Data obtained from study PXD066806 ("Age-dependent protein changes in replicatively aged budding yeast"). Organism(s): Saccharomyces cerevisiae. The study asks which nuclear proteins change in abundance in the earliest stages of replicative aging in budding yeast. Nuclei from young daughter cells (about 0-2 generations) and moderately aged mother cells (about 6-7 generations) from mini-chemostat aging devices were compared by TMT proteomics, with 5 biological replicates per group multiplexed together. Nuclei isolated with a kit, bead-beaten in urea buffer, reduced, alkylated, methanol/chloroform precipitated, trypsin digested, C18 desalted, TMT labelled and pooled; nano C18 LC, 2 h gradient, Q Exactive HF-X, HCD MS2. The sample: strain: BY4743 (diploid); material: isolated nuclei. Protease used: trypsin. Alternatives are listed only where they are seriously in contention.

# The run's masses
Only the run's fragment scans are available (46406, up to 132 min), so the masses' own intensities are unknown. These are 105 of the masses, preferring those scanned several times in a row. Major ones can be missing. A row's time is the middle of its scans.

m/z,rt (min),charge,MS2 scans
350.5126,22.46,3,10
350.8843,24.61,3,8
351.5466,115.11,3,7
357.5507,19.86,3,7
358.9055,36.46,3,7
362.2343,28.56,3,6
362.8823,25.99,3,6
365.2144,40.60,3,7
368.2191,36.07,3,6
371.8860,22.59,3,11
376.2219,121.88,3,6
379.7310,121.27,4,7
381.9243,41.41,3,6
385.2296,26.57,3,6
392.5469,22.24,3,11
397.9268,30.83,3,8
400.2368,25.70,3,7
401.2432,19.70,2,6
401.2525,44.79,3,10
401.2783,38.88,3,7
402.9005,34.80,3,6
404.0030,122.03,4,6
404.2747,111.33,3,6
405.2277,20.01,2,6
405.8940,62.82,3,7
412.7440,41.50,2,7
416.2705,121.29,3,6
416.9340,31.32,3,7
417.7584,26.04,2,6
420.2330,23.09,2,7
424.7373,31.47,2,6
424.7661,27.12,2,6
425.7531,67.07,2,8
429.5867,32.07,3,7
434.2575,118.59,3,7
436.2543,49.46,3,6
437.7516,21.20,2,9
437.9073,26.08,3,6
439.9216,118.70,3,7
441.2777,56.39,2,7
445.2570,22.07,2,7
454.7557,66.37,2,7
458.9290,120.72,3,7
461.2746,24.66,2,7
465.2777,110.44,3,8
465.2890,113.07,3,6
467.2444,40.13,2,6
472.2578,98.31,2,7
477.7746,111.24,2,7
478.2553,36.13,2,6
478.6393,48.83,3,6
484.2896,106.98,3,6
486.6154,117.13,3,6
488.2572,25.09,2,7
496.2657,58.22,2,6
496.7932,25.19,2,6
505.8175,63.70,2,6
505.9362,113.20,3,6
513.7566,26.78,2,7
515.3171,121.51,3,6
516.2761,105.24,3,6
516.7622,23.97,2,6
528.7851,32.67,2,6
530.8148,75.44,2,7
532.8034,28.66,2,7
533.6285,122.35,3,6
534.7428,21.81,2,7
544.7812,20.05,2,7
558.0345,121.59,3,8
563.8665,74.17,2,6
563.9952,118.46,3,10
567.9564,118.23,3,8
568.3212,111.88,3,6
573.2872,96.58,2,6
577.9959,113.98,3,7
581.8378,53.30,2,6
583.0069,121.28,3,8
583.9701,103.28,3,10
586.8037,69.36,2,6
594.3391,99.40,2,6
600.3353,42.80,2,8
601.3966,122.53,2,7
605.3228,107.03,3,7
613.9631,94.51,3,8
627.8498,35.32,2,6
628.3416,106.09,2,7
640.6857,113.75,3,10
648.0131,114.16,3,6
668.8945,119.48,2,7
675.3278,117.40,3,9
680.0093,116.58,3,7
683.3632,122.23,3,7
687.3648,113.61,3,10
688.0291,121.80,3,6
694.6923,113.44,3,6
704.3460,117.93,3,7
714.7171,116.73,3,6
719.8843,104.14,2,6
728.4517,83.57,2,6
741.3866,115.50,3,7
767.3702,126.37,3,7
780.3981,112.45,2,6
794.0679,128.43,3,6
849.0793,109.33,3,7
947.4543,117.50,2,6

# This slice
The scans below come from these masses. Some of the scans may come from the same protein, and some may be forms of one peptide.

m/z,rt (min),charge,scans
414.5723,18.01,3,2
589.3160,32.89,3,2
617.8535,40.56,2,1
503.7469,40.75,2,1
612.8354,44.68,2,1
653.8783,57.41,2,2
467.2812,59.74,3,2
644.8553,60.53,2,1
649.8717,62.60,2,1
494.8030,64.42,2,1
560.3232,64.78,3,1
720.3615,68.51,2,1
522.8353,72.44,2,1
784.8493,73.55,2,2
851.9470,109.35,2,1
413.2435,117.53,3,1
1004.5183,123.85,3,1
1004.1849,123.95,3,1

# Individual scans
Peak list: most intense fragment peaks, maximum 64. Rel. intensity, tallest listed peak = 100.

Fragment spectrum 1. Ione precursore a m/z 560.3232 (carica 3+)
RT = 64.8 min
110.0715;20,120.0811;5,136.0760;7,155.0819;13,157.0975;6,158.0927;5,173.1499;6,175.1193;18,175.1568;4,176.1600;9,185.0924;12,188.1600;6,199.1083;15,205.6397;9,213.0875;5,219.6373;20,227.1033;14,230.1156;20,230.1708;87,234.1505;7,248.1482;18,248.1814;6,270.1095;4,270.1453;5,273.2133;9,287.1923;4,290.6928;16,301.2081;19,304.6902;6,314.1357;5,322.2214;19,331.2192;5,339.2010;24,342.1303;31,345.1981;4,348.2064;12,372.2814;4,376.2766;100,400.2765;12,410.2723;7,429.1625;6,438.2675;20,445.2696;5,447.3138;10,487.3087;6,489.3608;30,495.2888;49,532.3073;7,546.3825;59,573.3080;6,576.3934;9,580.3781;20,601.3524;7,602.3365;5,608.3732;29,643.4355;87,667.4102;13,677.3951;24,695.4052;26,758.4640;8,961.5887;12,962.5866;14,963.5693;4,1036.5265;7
Possible identities:
1. [TMT6plex]-AHGLSPEDPGLK[TMT6plex]	99%
Source protein: Aspartate--tRNA ligase, cytoplasmic (DPS1, P04802)
Matched peaks:
m/z 376.2766: y1
m/z 489.3608: y2
m/z 546.3825: y3
m/z 643.4355: y4
m/z 322.2214: y4^2+
m/z 758.4640: y5
m/z 301.2081: b1
m/z 438.2675: b2
m/z 219.6373: b2^2+
m/z 495.2888: b3
m/z 248.1482: b3^2+
m/z 608.3732: b4
m/z 304.6902: b4^2+
m/z 695.4052: b5
m/z 348.2064: b5^2+
m/z 1036.5265: b8
m/z 677.3951: b5-H2O
m/z 339.2010: b5-H2O^2+
m/z 273.2133: a1
m/z 410.2723: a2
m/z 580.3781: a4
m/z 667.4102: a5
m/z 155.0819: internal PG
m/z 157.0975: internal SP-CO
m/z 185.0924: internal SP
m/z 199.1083: internal PE-CO
m/z 213.0875: internal DP
m/z 227.1033: internal PE
m/z 270.1095: internal DPG
m/z 314.1357: internal SPE
m/z 342.1303: internal PED
m/z 429.1625: internal SPED
m/z 110.0715: imm. H
m/z 230.1708: intact tag

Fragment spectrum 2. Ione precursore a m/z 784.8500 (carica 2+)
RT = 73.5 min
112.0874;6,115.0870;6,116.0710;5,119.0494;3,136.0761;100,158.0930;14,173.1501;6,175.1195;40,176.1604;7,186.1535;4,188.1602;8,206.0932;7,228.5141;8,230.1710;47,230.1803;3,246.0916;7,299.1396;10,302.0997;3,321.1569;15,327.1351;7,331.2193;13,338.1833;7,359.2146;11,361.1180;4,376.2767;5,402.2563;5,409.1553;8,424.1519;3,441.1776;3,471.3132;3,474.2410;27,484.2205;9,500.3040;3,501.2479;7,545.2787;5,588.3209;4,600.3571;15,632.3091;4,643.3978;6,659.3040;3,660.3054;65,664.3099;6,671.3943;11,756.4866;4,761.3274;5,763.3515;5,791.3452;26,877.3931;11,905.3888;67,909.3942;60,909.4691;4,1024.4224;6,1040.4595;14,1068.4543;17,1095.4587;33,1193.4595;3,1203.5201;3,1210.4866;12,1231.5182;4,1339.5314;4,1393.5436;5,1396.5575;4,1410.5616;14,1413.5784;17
Possible identities:
1. [TMT6plex]-EDADMNYYYR	99%
Source protein: Ubiquinone biosynthesis monooxygenase COQ6, mitochondrial (COQ6, P53318)
Matched peaks:
m/z 175.1195: y1
m/z 338.1833: y2
m/z 501.2479: y3
m/z 664.3099: y4
m/z 909.3942: y6
m/z 1024.4224: y7
m/z 1095.4587: y8
m/z 1210.4866: y9
m/z 359.2146: b1
m/z 474.2410: b2
m/z 545.2787: b3
m/z 660.3054: b4
m/z 791.3452: b5
m/z 905.3888: b6
m/z 1068.4543: b7
m/z 1231.5182: b8
m/z 158.0930: y1-NH3
m/z 321.1569: y2-NH3
m/z 484.2205: y3-NH3
m/z 761.3274: y5-NH3
m/z 1193.4595: y9-NH3
m/z 331.2193: a1
m/z 632.3091: a4
m/z 763.3515: a5
m/z 877.3931: a6
m/z 1040.4595: a7
m/z 1203.5201: a8
m/z 246.0916: internal MN
m/z 299.1396: internal YY-CO
m/z 302.0997: internal DAD
m/z 327.1351: internal YY
m/z 361.1180: internal DMN
m/z 409.1553: internal MNY
m/z 441.1776: internal NYY
m/z 112.0874: imm. R-NH3
m/z 136.0761: imm. Y
m/z 230.1710: intact tag

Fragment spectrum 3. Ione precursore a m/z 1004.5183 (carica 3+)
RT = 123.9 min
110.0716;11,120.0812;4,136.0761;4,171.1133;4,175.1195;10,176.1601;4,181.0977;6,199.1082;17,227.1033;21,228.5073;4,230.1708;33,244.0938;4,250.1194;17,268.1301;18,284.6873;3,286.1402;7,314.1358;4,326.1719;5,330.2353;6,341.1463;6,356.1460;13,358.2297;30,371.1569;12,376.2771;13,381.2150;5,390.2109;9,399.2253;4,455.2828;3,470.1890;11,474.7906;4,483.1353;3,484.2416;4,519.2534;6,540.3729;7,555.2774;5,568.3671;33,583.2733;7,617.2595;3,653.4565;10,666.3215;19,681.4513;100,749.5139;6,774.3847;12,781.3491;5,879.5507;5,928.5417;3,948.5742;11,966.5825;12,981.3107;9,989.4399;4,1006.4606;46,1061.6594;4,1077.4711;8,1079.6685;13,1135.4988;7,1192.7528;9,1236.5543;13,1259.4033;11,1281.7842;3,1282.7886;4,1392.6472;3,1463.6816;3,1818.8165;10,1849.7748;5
Possible identities:
1. [TMT6plex]-QPLIPTSLIPEENLTEPQDFESQR via the M+1 peak	98%
Source protein: Protein translocation protein SEC63 (SEC63, P14906)
Matched peaks:
m/z 175.1195: y1
m/z 390.2109: y3
m/z 519.2534: y4
m/z 666.3215: y5
m/z 781.3491: y6
m/z 1006.4606: y8
m/z 1135.4988: y9
m/z 1236.5543: y10
m/z 1463.6816: y12
m/z 1818.8165: y15
m/z 358.2297: b1
m/z 455.2828: b2
m/z 568.3671: b3
m/z 681.4513: b4
m/z 879.5507: b6
m/z 966.5825: b7
m/z 1079.6685: b8
m/z 1192.7528: b9
m/z 989.4399: y8-NH3
m/z 948.5742: b7-H2O
m/z 1061.6594: b8-H2O
m/z 330.2353: a1
m/z 540.3729: a3
m/z 653.4565: a4
m/z 171.1133: internal PT-CO
m/z 181.0977: internal PT-H2O
m/z 199.1082: internal PT
m/z 227.1033: internal PE
m/z 244.0938: internal EN
m/z 268.1301: internal PTS-H2O
m/z 286.1402: internal PTS
m/z 341.1463: internal PQD
m/z 356.1460: internal PEE
m/z 399.2253: internal IPTS
m/z 470.1890: internal PEEN
m/z 583.2733: internal PEENL
m/z 617.2595: internal PQDFE
m/z 120.0812: imm. F
m/z 230.1708: intact tag

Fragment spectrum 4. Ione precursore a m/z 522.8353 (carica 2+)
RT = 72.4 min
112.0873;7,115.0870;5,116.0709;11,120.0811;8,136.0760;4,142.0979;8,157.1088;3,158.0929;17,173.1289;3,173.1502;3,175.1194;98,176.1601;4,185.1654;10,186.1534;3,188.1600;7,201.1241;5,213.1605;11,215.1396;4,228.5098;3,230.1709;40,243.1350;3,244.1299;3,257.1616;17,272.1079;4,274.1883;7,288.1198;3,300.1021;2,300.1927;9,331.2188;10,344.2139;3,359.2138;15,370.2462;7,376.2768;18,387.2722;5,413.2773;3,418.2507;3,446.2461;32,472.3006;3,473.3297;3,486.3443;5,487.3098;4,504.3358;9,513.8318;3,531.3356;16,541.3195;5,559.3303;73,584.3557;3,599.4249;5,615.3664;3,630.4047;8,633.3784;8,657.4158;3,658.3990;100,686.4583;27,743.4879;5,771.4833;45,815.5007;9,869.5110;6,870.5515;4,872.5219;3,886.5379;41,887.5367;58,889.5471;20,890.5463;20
Possible identities:
1. [TMT6plex]-ESIVLVR	99%
Source protein: Aspartate--tRNA ligase, cytoplasmic (DPS1, P04802)
Matched peaks:
m/z 175.1194: y1
m/z 274.1883: y2
m/z 387.2722: y3
m/z 486.3443: y4
m/z 599.4249: y5
m/z 686.4583: y6
m/z 359.2138: b1
m/z 446.2461: b2
m/z 559.3303: b3
m/z 658.3990: b4
m/z 771.4833: b5
m/z 870.5515: b6
m/z 157.1088: y1-H2O
m/z 158.0929: y1-NH3
m/z 257.1616: y2-NH3
m/z 370.2462: y3-NH3
m/z 541.3195: b3-H2O
m/z 331.2188: a1
m/z 418.2507: a2
m/z 531.3356: a3
m/z 630.4047: a4
m/z 743.4879: a5
m/z 513.8318: precursor-H2O^2+
m/z 173.1289: internal SI-CO
m/z 185.1654: internal IV-CO
m/z 201.1241: internal SI
m/z 213.1605: internal IV
m/z 300.1927: internal SIV
m/z 413.2773: internal SIVL
m/z 112.0873: imm. R-NH3
m/z 230.1709: intact tag

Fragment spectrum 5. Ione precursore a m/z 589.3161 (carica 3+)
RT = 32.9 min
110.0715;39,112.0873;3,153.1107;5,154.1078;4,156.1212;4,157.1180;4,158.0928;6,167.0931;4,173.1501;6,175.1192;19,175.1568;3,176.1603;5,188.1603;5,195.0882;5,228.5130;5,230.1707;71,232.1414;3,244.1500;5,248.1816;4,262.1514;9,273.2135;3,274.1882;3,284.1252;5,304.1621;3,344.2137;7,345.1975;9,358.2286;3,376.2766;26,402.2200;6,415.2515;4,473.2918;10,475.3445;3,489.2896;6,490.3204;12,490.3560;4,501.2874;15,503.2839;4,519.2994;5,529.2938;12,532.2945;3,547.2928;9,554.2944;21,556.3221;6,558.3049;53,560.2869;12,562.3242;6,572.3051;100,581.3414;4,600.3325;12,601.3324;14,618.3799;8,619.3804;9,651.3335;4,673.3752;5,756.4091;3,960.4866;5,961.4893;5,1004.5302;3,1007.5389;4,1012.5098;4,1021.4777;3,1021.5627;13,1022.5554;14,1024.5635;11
Possible identities:
1. [TMT6plex]-NANAPGEAGHQNK[TMT6plex]	99%
Source protein: Reticulon-like protein 2 (RTN2, Q12443)
Matched peaks:
m/z 376.2766: y1
m/z 490.3204: y2
m/z 618.3799: y3
m/z 344.2137: b1
m/z 415.2515: b2
m/z 529.2938: b3
m/z 600.3325: b4
m/z 473.2918: y2-NH3
m/z 110.0715: imm. H
m/z 230.1707: intact tag

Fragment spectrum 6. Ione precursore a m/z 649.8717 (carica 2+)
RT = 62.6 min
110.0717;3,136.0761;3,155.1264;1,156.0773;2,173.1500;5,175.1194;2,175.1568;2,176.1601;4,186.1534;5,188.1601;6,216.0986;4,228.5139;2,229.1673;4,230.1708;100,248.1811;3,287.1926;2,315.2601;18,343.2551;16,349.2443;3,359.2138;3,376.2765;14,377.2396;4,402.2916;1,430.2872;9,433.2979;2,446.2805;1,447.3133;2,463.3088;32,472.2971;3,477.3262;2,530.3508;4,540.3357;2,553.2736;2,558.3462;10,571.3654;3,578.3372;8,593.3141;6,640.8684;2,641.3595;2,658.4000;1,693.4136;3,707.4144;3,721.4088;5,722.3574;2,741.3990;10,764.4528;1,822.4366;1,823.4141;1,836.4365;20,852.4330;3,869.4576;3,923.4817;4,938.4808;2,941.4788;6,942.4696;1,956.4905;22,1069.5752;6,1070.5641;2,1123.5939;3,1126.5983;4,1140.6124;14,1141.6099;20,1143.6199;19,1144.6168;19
Possible identities:
1. [TMT6plex]-ISQYDSK[TMT6plex]	99%
Source protein: Ubiquinone biosynthesis monooxygenase COQ6, mitochondrial (COQ6, P53318)
Matched peaks:
m/z 376.2765: y1
m/z 463.3088: y2
m/z 578.3372: y3
m/z 741.3990: y4
m/z 869.4576: y5
m/z 956.4905: y6
m/z 343.2551: b1
m/z 430.2872: b2
m/z 558.3462: b3
m/z 721.4088: b4
m/z 836.4365: b5
m/z 446.2805: y2-NH3
m/z 852.4330: y5-NH3
m/z 938.4808: y6-H2O
m/z 540.3357: b3-H2O
m/z 315.2601: a1
m/z 402.2916: a2
m/z 530.3508: a3
m/z 693.4136: a4
m/z 640.8684: precursor-H2O^2+
m/z 641.3595: precursor-NH3^2+
m/z 216.0986: internal SQ
m/z 136.0761: imm. Y
m/z 230.1708: intact tag

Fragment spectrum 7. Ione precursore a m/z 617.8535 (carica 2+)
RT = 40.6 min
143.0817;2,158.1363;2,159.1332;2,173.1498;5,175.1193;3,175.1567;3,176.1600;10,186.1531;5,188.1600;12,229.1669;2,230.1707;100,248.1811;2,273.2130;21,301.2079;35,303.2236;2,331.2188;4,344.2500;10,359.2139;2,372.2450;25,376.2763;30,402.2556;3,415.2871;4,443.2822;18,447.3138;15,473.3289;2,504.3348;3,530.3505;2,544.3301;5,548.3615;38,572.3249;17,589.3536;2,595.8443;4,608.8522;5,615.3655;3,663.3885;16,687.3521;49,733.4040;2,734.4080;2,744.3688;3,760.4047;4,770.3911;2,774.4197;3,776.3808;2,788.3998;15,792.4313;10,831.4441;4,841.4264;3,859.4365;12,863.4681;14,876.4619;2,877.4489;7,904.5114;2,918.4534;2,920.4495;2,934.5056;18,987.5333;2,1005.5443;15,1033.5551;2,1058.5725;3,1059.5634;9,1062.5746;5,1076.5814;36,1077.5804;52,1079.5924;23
Possible identities:
1. [TMT6plex]-AAAEDTAK[TMT6plex]	99%
Source protein: Aspartate--tRNA ligase, cytoplasmic (DPS1, P04802)
Matched peaks:
m/z 376.2763: y1
m/z 447.3138: y2
m/z 548.3615: y3
m/z 663.3885: y4
m/z 792.4313: y5
m/z 863.4681: y6
m/z 934.5056: y7
m/z 301.2079: b1
m/z 372.2450: b2
m/z 443.2822: b3
m/z 572.3249: b4
m/z 687.3521: b5
m/z 788.3998: b6
m/z 859.4365: b7
m/z 530.3505: y3-H2O
m/z 774.4197: y5-H2O
m/z 770.3911: b6-H2O
m/z 841.4264: b7-H2O
m/z 273.2130: a1
m/z 344.2500: a2
m/z 415.2871: a3
m/z 544.3301: a4
m/z 760.4047: a6
m/z 831.4441: a7
m/z 608.8522: precursor-H2O^2+
m/z 143.0817: internal AA
m/z 230.1707: intact tag

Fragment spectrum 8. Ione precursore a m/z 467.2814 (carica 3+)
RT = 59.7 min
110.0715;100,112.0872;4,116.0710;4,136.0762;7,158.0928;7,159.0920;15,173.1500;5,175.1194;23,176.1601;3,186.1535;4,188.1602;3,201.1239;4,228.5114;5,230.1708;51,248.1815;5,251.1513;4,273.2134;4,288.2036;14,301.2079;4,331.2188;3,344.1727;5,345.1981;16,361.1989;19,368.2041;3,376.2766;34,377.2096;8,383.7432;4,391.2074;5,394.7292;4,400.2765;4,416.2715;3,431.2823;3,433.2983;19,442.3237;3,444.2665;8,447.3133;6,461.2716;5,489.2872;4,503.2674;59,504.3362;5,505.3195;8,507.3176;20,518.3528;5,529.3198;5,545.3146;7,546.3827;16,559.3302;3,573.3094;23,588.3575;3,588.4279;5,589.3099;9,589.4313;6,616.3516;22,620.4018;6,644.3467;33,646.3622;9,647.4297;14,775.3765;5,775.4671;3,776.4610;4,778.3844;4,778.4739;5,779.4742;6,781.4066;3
Possible identities:
1. [TMT6plex]-TGDIHTLGK[TMT6plex]	99%
Source protein: Protein translocation protein SEC63 (SEC63, P14906)
Matched peaks:
m/z 376.2766: y1
m/z 433.2983: y2
m/z 546.3827: y3
m/z 647.4297: y4
m/z 331.2188: b1
m/z 503.2674: b3
m/z 616.3516: b4
m/z 377.2096: b5^2+
m/z 416.2715: y2-NH3
m/z 383.7432: y5-H2O^2+
m/z 368.2041: b5-H2O^2+
m/z 588.3575: a4
m/z 251.1513: internal IH
m/z 110.0715: imm. H
m/z 230.1708: intact tag

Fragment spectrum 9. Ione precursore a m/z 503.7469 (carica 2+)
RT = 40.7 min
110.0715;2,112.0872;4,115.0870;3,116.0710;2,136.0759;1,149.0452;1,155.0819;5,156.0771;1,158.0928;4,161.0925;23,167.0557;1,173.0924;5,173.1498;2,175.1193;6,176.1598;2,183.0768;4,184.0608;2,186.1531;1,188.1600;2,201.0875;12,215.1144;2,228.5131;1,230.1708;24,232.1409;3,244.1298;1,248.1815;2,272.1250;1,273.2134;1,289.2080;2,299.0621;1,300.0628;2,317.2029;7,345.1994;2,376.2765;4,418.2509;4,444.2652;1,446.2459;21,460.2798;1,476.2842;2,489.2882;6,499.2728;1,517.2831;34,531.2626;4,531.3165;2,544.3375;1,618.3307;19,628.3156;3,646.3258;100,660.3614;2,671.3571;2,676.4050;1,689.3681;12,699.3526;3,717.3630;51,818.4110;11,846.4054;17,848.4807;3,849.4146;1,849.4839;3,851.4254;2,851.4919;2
Possible identities:
1. [TMT6plex]-SEAEAEAA	99%
Source protein: Aspartate--tRNA ligase, cytoplasmic (DPS1, P04802)
Matched peaks:
m/z 161.0925: y2
m/z 317.2029: b1
m/z 446.2459: b2
m/z 517.2831: b3
m/z 646.3258: b4
m/z 717.3630: b5
m/z 846.4054: b6
m/z 272.1250: y3-H2O
m/z 499.2728: b3-H2O
m/z 628.3156: b4-H2O
m/z 699.3526: b5-H2O
m/z 289.2080: a1
m/z 418.2509: a2
m/z 489.2882: a3
m/z 618.3307: a4
m/z 689.3681: a5
m/z 818.4110: a6
m/z 173.0924: internal EA-CO
m/z 183.0768: internal EA-H2O
m/z 201.0875: internal EA
m/z 230.1708: intact tag

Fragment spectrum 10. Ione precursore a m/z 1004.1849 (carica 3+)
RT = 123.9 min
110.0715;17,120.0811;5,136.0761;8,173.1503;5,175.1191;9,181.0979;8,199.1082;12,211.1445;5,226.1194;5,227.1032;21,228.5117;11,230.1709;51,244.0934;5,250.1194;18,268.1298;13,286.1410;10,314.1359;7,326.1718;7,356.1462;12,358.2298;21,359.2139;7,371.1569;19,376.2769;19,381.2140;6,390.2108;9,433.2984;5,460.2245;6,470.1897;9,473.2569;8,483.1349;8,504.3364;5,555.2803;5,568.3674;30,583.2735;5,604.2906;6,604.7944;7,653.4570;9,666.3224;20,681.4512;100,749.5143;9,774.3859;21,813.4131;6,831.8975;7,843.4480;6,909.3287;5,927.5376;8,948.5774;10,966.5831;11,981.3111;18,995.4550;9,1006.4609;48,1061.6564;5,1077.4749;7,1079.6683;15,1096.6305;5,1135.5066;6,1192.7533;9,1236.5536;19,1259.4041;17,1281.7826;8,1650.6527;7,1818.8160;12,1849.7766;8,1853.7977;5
Possible identities:
1. [TMT6plex]-QPLIPTSLIPEENLTEPQDFESQR	99%
Source protein: Protein translocation protein SEC63 (SEC63, P14906)
Matched peaks:
m/z 175.1191: y1
m/z 390.2108: y3
m/z 666.3224: y5
m/z 1006.4609: y8
m/z 1135.5066: y9
m/z 1236.5536: y10
m/z 1818.8160: y15
m/z 358.2298: b1
m/z 568.3674: b3
m/z 681.4512: b4
m/z 966.5831: b7
m/z 1079.6683: b8
m/z 1192.7533: b9
m/z 948.5774: b7-H2O
m/z 1061.6564: b8-H2O
m/z 653.4570: a4
m/z 181.0979: internal PT-H2O
m/z 199.1082: internal PT
m/z 211.1445: internal PL
m/z 226.1194: internal PQ
m/z 227.1032: internal PE
m/z 244.0934: internal EN
m/z 268.1298: internal PTS-H2O
m/z 286.1410: internal PTS
m/z 356.1462: internal PEE
m/z 470.1897: internal PEEN
m/z 583.2735: internal PEENL
m/z 120.0811: imm. F
m/z 230.1709: intact tag

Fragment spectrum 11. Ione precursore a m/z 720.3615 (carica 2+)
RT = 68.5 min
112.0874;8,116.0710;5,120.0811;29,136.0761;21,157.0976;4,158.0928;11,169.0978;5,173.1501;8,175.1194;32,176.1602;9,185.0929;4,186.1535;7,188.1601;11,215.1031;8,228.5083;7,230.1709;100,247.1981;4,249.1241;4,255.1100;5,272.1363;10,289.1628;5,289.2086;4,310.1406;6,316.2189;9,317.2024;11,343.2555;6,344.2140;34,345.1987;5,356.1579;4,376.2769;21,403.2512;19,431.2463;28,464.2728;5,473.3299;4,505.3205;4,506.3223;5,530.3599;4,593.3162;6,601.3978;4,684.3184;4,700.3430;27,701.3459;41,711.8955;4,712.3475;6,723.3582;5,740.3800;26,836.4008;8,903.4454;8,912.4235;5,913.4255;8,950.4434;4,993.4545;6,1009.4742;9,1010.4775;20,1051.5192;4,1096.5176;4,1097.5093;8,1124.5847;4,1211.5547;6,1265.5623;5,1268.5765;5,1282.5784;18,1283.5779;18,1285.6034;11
Possible identities:
1. [TMT6plex]-NSPPDYFTNR	99%
Source protein: Ubiquinone biosynthesis monooxygenase COQ6, mitochondrial (COQ6, P53318)
Matched peaks:
m/z 175.1194: y1
m/z 289.1628: y2
m/z 700.3430: y5
m/z 912.4235: y7
m/z 1009.4742: y8
m/z 1096.5176: y9
m/z 344.2140: b1
m/z 431.2463: b2
m/z 740.3800: b5
m/z 903.4454: b6
m/z 158.0928: y1-NH3
m/z 272.1363: y2-NH3
m/z 723.3582: b5-NH3
m/z 316.2189: a1
m/z 403.2512: a2
m/z 310.1406: internal PPD
m/z 112.0874: imm. R-NH3
m/z 120.0811: imm. F
m/z 136.0761: imm. Y
m/z 230.1709: intact tag

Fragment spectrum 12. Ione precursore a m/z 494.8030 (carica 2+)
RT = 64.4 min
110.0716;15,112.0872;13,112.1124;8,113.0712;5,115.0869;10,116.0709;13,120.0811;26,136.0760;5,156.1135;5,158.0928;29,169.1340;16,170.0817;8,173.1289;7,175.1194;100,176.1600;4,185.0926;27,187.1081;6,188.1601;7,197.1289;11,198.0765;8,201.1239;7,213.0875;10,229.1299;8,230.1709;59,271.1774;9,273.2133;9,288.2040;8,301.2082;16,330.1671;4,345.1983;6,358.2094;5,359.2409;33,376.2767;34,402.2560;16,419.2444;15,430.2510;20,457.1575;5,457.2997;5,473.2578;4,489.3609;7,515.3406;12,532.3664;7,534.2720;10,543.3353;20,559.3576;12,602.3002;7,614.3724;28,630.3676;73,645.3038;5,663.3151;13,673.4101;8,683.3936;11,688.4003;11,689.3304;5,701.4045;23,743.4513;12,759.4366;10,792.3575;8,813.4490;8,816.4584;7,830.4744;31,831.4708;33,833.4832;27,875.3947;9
Possible identities:
1. [TMT6plex]-ATLDLAR	70%
Source protein: Ubiquinone biosynthesis monooxygenase COQ6, mitochondrial (COQ6, P53318), if the peptide is right
Matched peaks:
m/z 175.1194: y1
m/z 359.2409: y3
m/z 688.4003: y6
m/z 301.2082: b1
m/z 402.2560: b2
m/z 515.3406: b3
m/z 630.3676: b4
m/z 743.4513: b5
m/z 158.0928: y1-NH3
m/z 229.1299: y2-NH3
m/z 273.2133: a1
m/z 330.1671: internal TLD
m/z 112.0872: imm. R-NH3
m/z 230.1709: intact tag

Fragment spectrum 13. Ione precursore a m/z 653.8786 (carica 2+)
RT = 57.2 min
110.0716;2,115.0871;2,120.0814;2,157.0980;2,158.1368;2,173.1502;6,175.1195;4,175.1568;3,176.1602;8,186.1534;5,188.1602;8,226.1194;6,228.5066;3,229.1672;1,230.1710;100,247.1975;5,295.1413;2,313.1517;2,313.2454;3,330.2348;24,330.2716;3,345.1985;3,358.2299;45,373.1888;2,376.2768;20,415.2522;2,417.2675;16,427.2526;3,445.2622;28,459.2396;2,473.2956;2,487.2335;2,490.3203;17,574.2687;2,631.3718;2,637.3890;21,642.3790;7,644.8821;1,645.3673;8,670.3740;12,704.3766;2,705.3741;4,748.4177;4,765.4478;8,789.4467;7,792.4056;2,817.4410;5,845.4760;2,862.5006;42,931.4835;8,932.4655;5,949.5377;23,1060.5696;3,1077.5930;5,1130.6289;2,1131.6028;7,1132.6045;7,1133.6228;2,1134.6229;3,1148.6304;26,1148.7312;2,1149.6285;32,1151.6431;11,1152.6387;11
Possible identities:
1. [TMT6plex]-QSPQFNK[TMT6plex]	99%
Source protein: Aspartate--tRNA ligase, cytoplasmic (DPS1, P04802)
Matched peaks:
m/z 376.2768: y1
m/z 490.3203: y2
m/z 637.3890: y3
m/z 765.4478: y4
m/z 862.5006: y5
m/z 949.5377: y6
m/z 358.2299: b1
m/z 445.2622: b2
m/z 670.3740: b4
m/z 817.4410: b5
m/z 931.4835: b6
m/z 473.2956: y2-NH3
m/z 748.4177: y4-NH3
m/z 845.4760: y5-NH3
m/z 427.2526: b2-H2O
m/z 330.2348: a1
m/z 417.2675: a2
m/z 642.3790: a4
m/z 789.4467: a5
m/z 644.8821: precursor-H2O^2+
m/z 645.3673: precursor-NH3^2+
m/z 226.1194: internal PQ
m/z 295.1413: internal SPQ-H2O
m/z 313.1517: internal SPQ
m/z 373.1888: internal PQF
m/z 487.2335: internal PQFN
m/z 120.0814: imm. F
m/z 230.1710: intact tag

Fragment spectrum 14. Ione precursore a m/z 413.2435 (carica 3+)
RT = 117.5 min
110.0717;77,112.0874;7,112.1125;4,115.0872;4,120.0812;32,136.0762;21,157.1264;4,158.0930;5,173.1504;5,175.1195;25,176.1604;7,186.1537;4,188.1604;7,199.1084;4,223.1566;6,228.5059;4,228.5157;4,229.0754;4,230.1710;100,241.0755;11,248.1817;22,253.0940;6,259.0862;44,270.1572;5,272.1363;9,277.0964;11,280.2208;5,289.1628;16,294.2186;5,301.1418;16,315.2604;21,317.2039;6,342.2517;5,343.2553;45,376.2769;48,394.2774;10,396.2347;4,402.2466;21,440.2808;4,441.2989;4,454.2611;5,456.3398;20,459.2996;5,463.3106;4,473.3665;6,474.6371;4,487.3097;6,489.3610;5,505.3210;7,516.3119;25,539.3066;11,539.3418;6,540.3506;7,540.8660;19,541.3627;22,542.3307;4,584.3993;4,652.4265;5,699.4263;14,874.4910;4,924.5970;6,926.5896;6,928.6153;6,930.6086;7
Possible identities:
1. [TMT6plex]-LLQDHINR	99%
Source protein: Protein translocation protein SEC63 (SEC63, P14906)
Matched peaks:
m/z 175.1195: y1
m/z 289.1628: y2
m/z 402.2466: y3
m/z 539.3066: y4
m/z 270.1572: y4^2+
m/z 343.2553: b1
m/z 456.3398: b2
m/z 584.3993: b3
m/z 699.4263: b4
m/z 158.0930: y1-NH3
m/z 272.1363: y2-NH3
m/z 315.2604: a1
m/z 110.0717: imm. H
m/z 112.0874: imm. R-NH3
m/z 230.1710: intact tag

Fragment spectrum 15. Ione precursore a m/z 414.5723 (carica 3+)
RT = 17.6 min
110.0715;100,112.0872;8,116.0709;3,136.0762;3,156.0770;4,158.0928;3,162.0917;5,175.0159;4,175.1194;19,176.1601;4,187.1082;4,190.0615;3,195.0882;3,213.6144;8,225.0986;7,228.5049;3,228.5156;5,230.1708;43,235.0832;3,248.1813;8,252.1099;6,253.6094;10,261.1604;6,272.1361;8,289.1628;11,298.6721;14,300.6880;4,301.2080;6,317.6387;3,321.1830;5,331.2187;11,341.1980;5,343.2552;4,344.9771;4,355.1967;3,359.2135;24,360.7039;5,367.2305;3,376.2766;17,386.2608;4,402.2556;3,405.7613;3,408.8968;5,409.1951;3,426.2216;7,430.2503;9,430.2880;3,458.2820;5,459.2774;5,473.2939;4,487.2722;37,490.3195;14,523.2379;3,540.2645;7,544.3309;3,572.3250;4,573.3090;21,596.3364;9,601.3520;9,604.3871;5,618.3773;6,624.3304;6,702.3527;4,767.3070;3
Relative to scan 5, this peptide measures about 524.23 Da lighter. Recurring here: scan 5's y1, y2 and y3.
Possible identities:
1. [TMT6plex]-EAGHQNK[TMT6plex]	99%
Source protein: Reticulon-like protein 2 (RTN2, Q12443)
Matched peaks:
m/z 376.2766: y1
m/z 490.3195: y2
m/z 618.3773: y3
m/z 359.2135: b1
m/z 430.2503: b2
m/z 487.2722: b3
m/z 624.3304: b4
m/z 473.2939: y2-NH3
m/z 601.3520: y3-NH3
m/z 331.2187: a1
m/z 402.2556: a2
m/z 459.2774: a3
m/z 596.3364: a4
m/z 408.8968: precursor-NH3^3+
m/z 195.0882: internal GH
m/z 110.0715: imm. H
m/z 230.1708: intact tag

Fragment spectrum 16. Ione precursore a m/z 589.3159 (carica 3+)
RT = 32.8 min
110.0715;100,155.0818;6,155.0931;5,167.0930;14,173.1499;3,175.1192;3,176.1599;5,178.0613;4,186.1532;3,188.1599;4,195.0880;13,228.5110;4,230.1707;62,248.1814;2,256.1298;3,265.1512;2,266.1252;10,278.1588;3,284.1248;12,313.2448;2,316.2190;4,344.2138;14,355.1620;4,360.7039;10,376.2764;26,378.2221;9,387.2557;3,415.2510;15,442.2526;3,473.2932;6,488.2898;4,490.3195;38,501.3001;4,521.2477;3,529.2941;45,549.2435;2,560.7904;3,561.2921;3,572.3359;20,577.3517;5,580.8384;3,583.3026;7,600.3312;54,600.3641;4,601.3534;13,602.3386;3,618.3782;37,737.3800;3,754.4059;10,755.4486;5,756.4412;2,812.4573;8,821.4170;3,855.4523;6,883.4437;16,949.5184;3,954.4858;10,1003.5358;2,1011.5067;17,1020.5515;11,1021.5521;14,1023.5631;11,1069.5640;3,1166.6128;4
The same precursor as scan 5 and at about the same time. Shared peaks include that scan's b1, b2, b3, b4, y1, y2 and y3.
Possible identities:
1. [TMT6plex]-NANAPGEAGHQNK[TMT6plex]	99%
Source protein: Reticulon-like protein 2 (RTN2, Q12443)
Matched peaks:
m/z 376.2764: y1
m/z 490.3195: y2
m/z 618.3782: y3
m/z 378.2221: y4^2+
m/z 812.4573: y5
m/z 442.2526: y6^2+
m/z 1069.5640: y8
m/z 1166.6128: y9
m/z 344.2138: b1
m/z 415.2510: b2
m/z 529.2941: b3
m/z 600.3312: b4
m/z 754.4059: b6
m/z 883.4437: b7
m/z 954.4858: b8
m/z 1011.5067: b9
m/z 473.2932: y2-NH3
m/z 600.3641: y3-H2O
m/z 601.3534: y3-NH3
m/z 737.3800: b6-NH3
m/z 316.2190: a1
m/z 387.2557: a2
m/z 501.3001: a3
m/z 572.3359: a4
m/z 855.4523: a7
m/z 155.0818: internal PG
m/z 167.0930: internal GH-CO
m/z 195.0880: internal GH
m/z 266.1252: internal HQ
m/z 284.1248: internal PGE
m/z 355.1620: internal APGE
m/z 549.2435: internal PGEAGH
m/z 110.0715: imm. H
m/z 230.1707: intact tag

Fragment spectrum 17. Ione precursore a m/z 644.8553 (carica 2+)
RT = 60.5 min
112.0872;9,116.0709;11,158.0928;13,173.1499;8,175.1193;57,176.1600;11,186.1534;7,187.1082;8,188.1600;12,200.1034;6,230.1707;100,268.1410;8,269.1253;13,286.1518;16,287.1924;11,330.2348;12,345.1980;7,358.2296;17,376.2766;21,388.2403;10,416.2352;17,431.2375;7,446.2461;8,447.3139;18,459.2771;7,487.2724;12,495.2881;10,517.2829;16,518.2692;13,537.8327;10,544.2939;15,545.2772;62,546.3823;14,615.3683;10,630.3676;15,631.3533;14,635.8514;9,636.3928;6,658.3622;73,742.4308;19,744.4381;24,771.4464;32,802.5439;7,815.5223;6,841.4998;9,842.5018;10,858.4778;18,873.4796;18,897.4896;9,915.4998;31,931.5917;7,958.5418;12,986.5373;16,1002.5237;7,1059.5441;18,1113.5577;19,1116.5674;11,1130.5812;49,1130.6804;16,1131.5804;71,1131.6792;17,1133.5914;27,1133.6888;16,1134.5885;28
Possible identities:
1. [TMT6plex]-GEEILSGAQR	99%
Source protein: Aspartate--tRNA ligase, cytoplasmic (DPS1, P04802)
Matched peaks:
m/z 175.1193: y1
m/z 431.2375: y4
m/z 518.2692: y5
m/z 631.3533: y6
m/z 744.4381: y7
m/z 873.4796: y8
m/z 1002.5237: y9
m/z 287.1924: b1
m/z 416.2352: b2
m/z 545.2772: b3
m/z 658.3622: b4
m/z 771.4464: b5
m/z 858.4778: b6
m/z 915.4998: b7
m/z 986.5373: b8
m/z 158.0928: y1-NH3
m/z 286.1518: y2-NH3
m/z 897.4896: b7-H2O
m/z 388.2403: a2
m/z 517.2829: a3
m/z 630.3676: a4
m/z 958.5418: a8
m/z 635.8514: precursor-H2O^2+
m/z 112.0872: imm. R-NH3
m/z 230.1707: intact tag

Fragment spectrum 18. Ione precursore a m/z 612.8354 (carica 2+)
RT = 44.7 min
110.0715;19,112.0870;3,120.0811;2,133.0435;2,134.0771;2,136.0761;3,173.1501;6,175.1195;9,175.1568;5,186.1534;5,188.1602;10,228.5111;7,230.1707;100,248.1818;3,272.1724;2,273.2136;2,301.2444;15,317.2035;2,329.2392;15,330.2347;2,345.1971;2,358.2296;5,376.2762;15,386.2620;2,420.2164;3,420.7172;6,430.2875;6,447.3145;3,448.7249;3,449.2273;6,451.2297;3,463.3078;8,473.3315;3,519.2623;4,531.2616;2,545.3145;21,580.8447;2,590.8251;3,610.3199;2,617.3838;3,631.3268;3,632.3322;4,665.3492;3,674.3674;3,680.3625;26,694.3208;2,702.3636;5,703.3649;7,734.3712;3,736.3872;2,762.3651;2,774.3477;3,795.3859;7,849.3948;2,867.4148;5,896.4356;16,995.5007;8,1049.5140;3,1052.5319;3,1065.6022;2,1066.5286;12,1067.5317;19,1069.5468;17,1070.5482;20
Possible identities:
1. [TMT6plex]-VTDGC[Carbamidomethyl]SK[TMT6plex]	90%
Source protein: Ubiquinone biosynthesis monooxygenase COQ6, mitochondrial (COQ6, P53318)
Matched peaks:
m/z 376.2762: y1
m/z 463.3078: y2
m/z 680.3625: y4
m/z 795.3859: y5
m/z 896.4356: y6
m/z 448.7249: y6^2+
m/z 329.2392: b1
m/z 430.2875: b2
m/z 545.3145: b3
m/z 762.3651: b5
m/z 849.3948: b6
m/z 301.2444: a1
m/z 734.3712: a5
m/z 133.0435: imm. C(cam)
m/z 230.1707: intact tag

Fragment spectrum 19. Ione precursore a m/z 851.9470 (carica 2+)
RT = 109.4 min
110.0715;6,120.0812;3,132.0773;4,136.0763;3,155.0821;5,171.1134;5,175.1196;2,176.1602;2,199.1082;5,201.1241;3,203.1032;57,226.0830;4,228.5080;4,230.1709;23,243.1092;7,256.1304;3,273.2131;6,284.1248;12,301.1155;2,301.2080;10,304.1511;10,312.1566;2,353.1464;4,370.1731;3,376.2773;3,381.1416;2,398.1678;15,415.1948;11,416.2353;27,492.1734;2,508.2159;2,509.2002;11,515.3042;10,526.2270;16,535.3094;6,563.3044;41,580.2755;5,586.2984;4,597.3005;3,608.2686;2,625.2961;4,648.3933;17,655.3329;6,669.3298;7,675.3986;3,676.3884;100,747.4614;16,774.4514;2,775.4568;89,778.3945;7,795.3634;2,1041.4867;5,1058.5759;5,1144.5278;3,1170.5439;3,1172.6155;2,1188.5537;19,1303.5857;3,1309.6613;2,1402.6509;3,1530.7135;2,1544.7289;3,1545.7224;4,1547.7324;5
Possible identities:
1. [TMT6plex]-ADFLVPGENQVTPS	99%
Source protein: Protein translocation protein SEC63 (SEC63, P14906)
Matched peaks:
m/z 203.1032: y2
m/z 304.1511: y3
m/z 301.2080: b1
m/z 416.2353: b2
m/z 563.3044: b3
m/z 676.3884: b4
m/z 775.4568: b5
m/z 1058.5759: b8
m/z 1172.6155: b9
m/z 273.2131: a1
m/z 535.3094: a3
m/z 648.3933: a4
m/z 747.4614: a5
m/z 155.0821: internal PG
m/z 171.1134: internal TP-CO
m/z 199.1082: internal TP
m/z 201.1241: internal VT
m/z 243.1092: internal NQ
m/z 284.1248: internal PGE
m/z 301.1155: internal GEN
m/z 398.1678: internal PGEN
m/z 526.2270: internal PGENQ
m/z 625.2961: internal PGENQV
m/z 120.0812: imm. F
m/z 230.1709: intact tag

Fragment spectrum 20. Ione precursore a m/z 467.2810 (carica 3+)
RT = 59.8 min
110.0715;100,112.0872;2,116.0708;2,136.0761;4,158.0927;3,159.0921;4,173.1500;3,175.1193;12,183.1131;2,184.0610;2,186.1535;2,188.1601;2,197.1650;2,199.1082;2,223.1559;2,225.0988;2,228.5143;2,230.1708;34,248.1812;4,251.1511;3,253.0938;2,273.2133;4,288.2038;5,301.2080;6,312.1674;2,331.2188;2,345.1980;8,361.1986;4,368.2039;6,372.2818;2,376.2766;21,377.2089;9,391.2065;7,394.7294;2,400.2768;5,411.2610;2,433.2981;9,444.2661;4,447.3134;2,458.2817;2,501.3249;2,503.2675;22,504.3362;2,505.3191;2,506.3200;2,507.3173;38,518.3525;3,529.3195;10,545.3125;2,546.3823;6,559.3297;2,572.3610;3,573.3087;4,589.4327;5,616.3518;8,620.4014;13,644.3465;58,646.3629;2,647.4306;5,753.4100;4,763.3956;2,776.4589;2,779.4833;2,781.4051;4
Same precursor as scan 8 and at about the same time. The peaks in common include scan 8's b1, b3, b4, b5^2+, y1, y2, y3 and y4.
Possible identities:
1. [TMT6plex]-TGDIHTLGK[TMT6plex]	99%
Source protein: Protein translocation protein SEC63 (SEC63, P14906)
Matched peaks:
m/z 376.2766: y1
m/z 433.2981: y2
m/z 546.3823: y3
m/z 647.4306: y4
m/z 331.2188: b1
m/z 503.2675: b3
m/z 616.3518: b4
m/z 753.4100: b5
m/z 377.2089: b5^2+
m/z 368.2039: b5-H2O^2+
m/z 110.0715: imm. H
m/z 230.1708: intact tag

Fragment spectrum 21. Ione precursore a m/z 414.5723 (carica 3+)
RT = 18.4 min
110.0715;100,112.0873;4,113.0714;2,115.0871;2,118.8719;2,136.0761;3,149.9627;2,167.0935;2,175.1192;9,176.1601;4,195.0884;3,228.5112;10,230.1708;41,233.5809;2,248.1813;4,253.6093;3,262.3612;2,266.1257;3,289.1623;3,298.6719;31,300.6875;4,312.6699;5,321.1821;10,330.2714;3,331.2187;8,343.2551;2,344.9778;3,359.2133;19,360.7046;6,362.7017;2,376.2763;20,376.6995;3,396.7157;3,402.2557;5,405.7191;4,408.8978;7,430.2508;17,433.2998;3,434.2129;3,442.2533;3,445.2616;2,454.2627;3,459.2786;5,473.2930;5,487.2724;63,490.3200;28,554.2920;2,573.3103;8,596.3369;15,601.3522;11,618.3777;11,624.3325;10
Same precursor as scan 15. Recurring here: that scan's b1, b2, b3, b4, y1, y2 and y3.
Possible identities:
1. [TMT6plex]-EAGHQNK[TMT6plex]	99%
Source protein: Reticulon-like protein 2 (RTN2, Q12443)
Matched peaks:
m/z 376.2763: y1
m/z 490.3200: y2
m/z 618.3777: y3
m/z 442.2533: y6^2+
m/z 359.2133: b1
m/z 430.2508: b2
m/z 487.2724: b3
m/z 624.3325: b4
m/z 312.6699: b4^2+
m/z 376.6995: b5^2+
m/z 473.2930: y2-NH3
m/z 601.3522: y3-NH3
m/z 331.2187: a1
m/z 402.2557: a2
m/z 459.2786: a3
m/z 596.3369: a4
m/z 408.8978: precursor-NH3^3+
m/z 167.0935: internal GH-CO
m/z 195.0884: internal GH
m/z 266.1257: internal HQ
m/z 110.0715: imm. H
m/z 230.1708: intact tag

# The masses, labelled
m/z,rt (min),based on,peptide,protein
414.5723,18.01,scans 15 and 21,[TMT6plex]-EAGHQNK[TMT6plex],RTN2
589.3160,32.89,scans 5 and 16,[TMT6plex]-NANAPGEAGHQNK[TMT6plex],RTN2
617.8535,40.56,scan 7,[TMT6plex]-AAAEDTAK[TMT6plex],DPS1
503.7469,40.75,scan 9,[TMT6plex]-SEAEAEAA,DPS1
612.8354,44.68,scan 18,[TMT6plex]-VTDGC[Carbamidomethyl]SK[TMT6plex],COQ6
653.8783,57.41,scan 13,[TMT6plex]-QSPQFNK[TMT6plex],DPS1
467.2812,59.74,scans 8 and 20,[TMT6plex]-TGDIHTLGK[TMT6plex],SEC63
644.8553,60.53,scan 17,[TMT6plex]-GEEILSGAQR,DPS1
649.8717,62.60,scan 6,[TMT6plex]-ISQYDSK[TMT6plex],COQ6
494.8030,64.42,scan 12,[TMT6plex]-ATLDLAR (uncertain),"COQ6, if the peptide is right"
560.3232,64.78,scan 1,[TMT6plex]-AHGLSPEDPGLK[TMT6plex],DPS1
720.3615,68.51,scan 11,[TMT6plex]-NSPPDYFTNR,COQ6
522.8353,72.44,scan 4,[TMT6plex]-ESIVLVR,DPS1
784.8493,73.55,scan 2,[TMT6plex]-EDADMNYYYR,COQ6
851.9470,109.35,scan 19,[TMT6plex]-ADFLVPGENQVTPS,SEC63
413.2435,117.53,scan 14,[TMT6plex]-LLQDHINR,SEC63
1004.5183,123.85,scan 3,[TMT6plex]-QPLIPTSLIPEENLTEPQDFESQR via the M+1 peak,SEC63
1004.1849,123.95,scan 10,[TMT6plex]-QPLIPTSLIPEENLTEPQDFESQR,SEC63

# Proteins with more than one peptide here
- Scans 1, 4, 7, 9, 13 and 17: 6 peptides of Aspartate--tRNA ligase, cytoplasmic (DPS1, P04802). These scans cover residues 65-72, 163-169, 214-221, 300-306, 476-485 and 498-509 of its 557 residues.
- Scans 2, 6, 11 and 18: 4 peptides of Ubiquinone biosynthesis monooxygenase COQ6, mitochondrial (COQ6, P53318). These scans cover residues 74-83, 116-122, 149-155 and 293-302 of its 479 residues. Scan 12 may belong here too.
- Scans 3, 8, 10, 14, 19 and 20: 4 peptides of Protein translocation protein SEC63 (SEC63, P14906). These scans cover residues 305-312, 386-394, 433-446 and 462-485 of its 663 residues.
- Scans 5, 15, 16 and 21: 2 peptides of Reticulon-like protein 2 (RTN2, Q12443). These scans cover residues 18-30 of its 393 residues.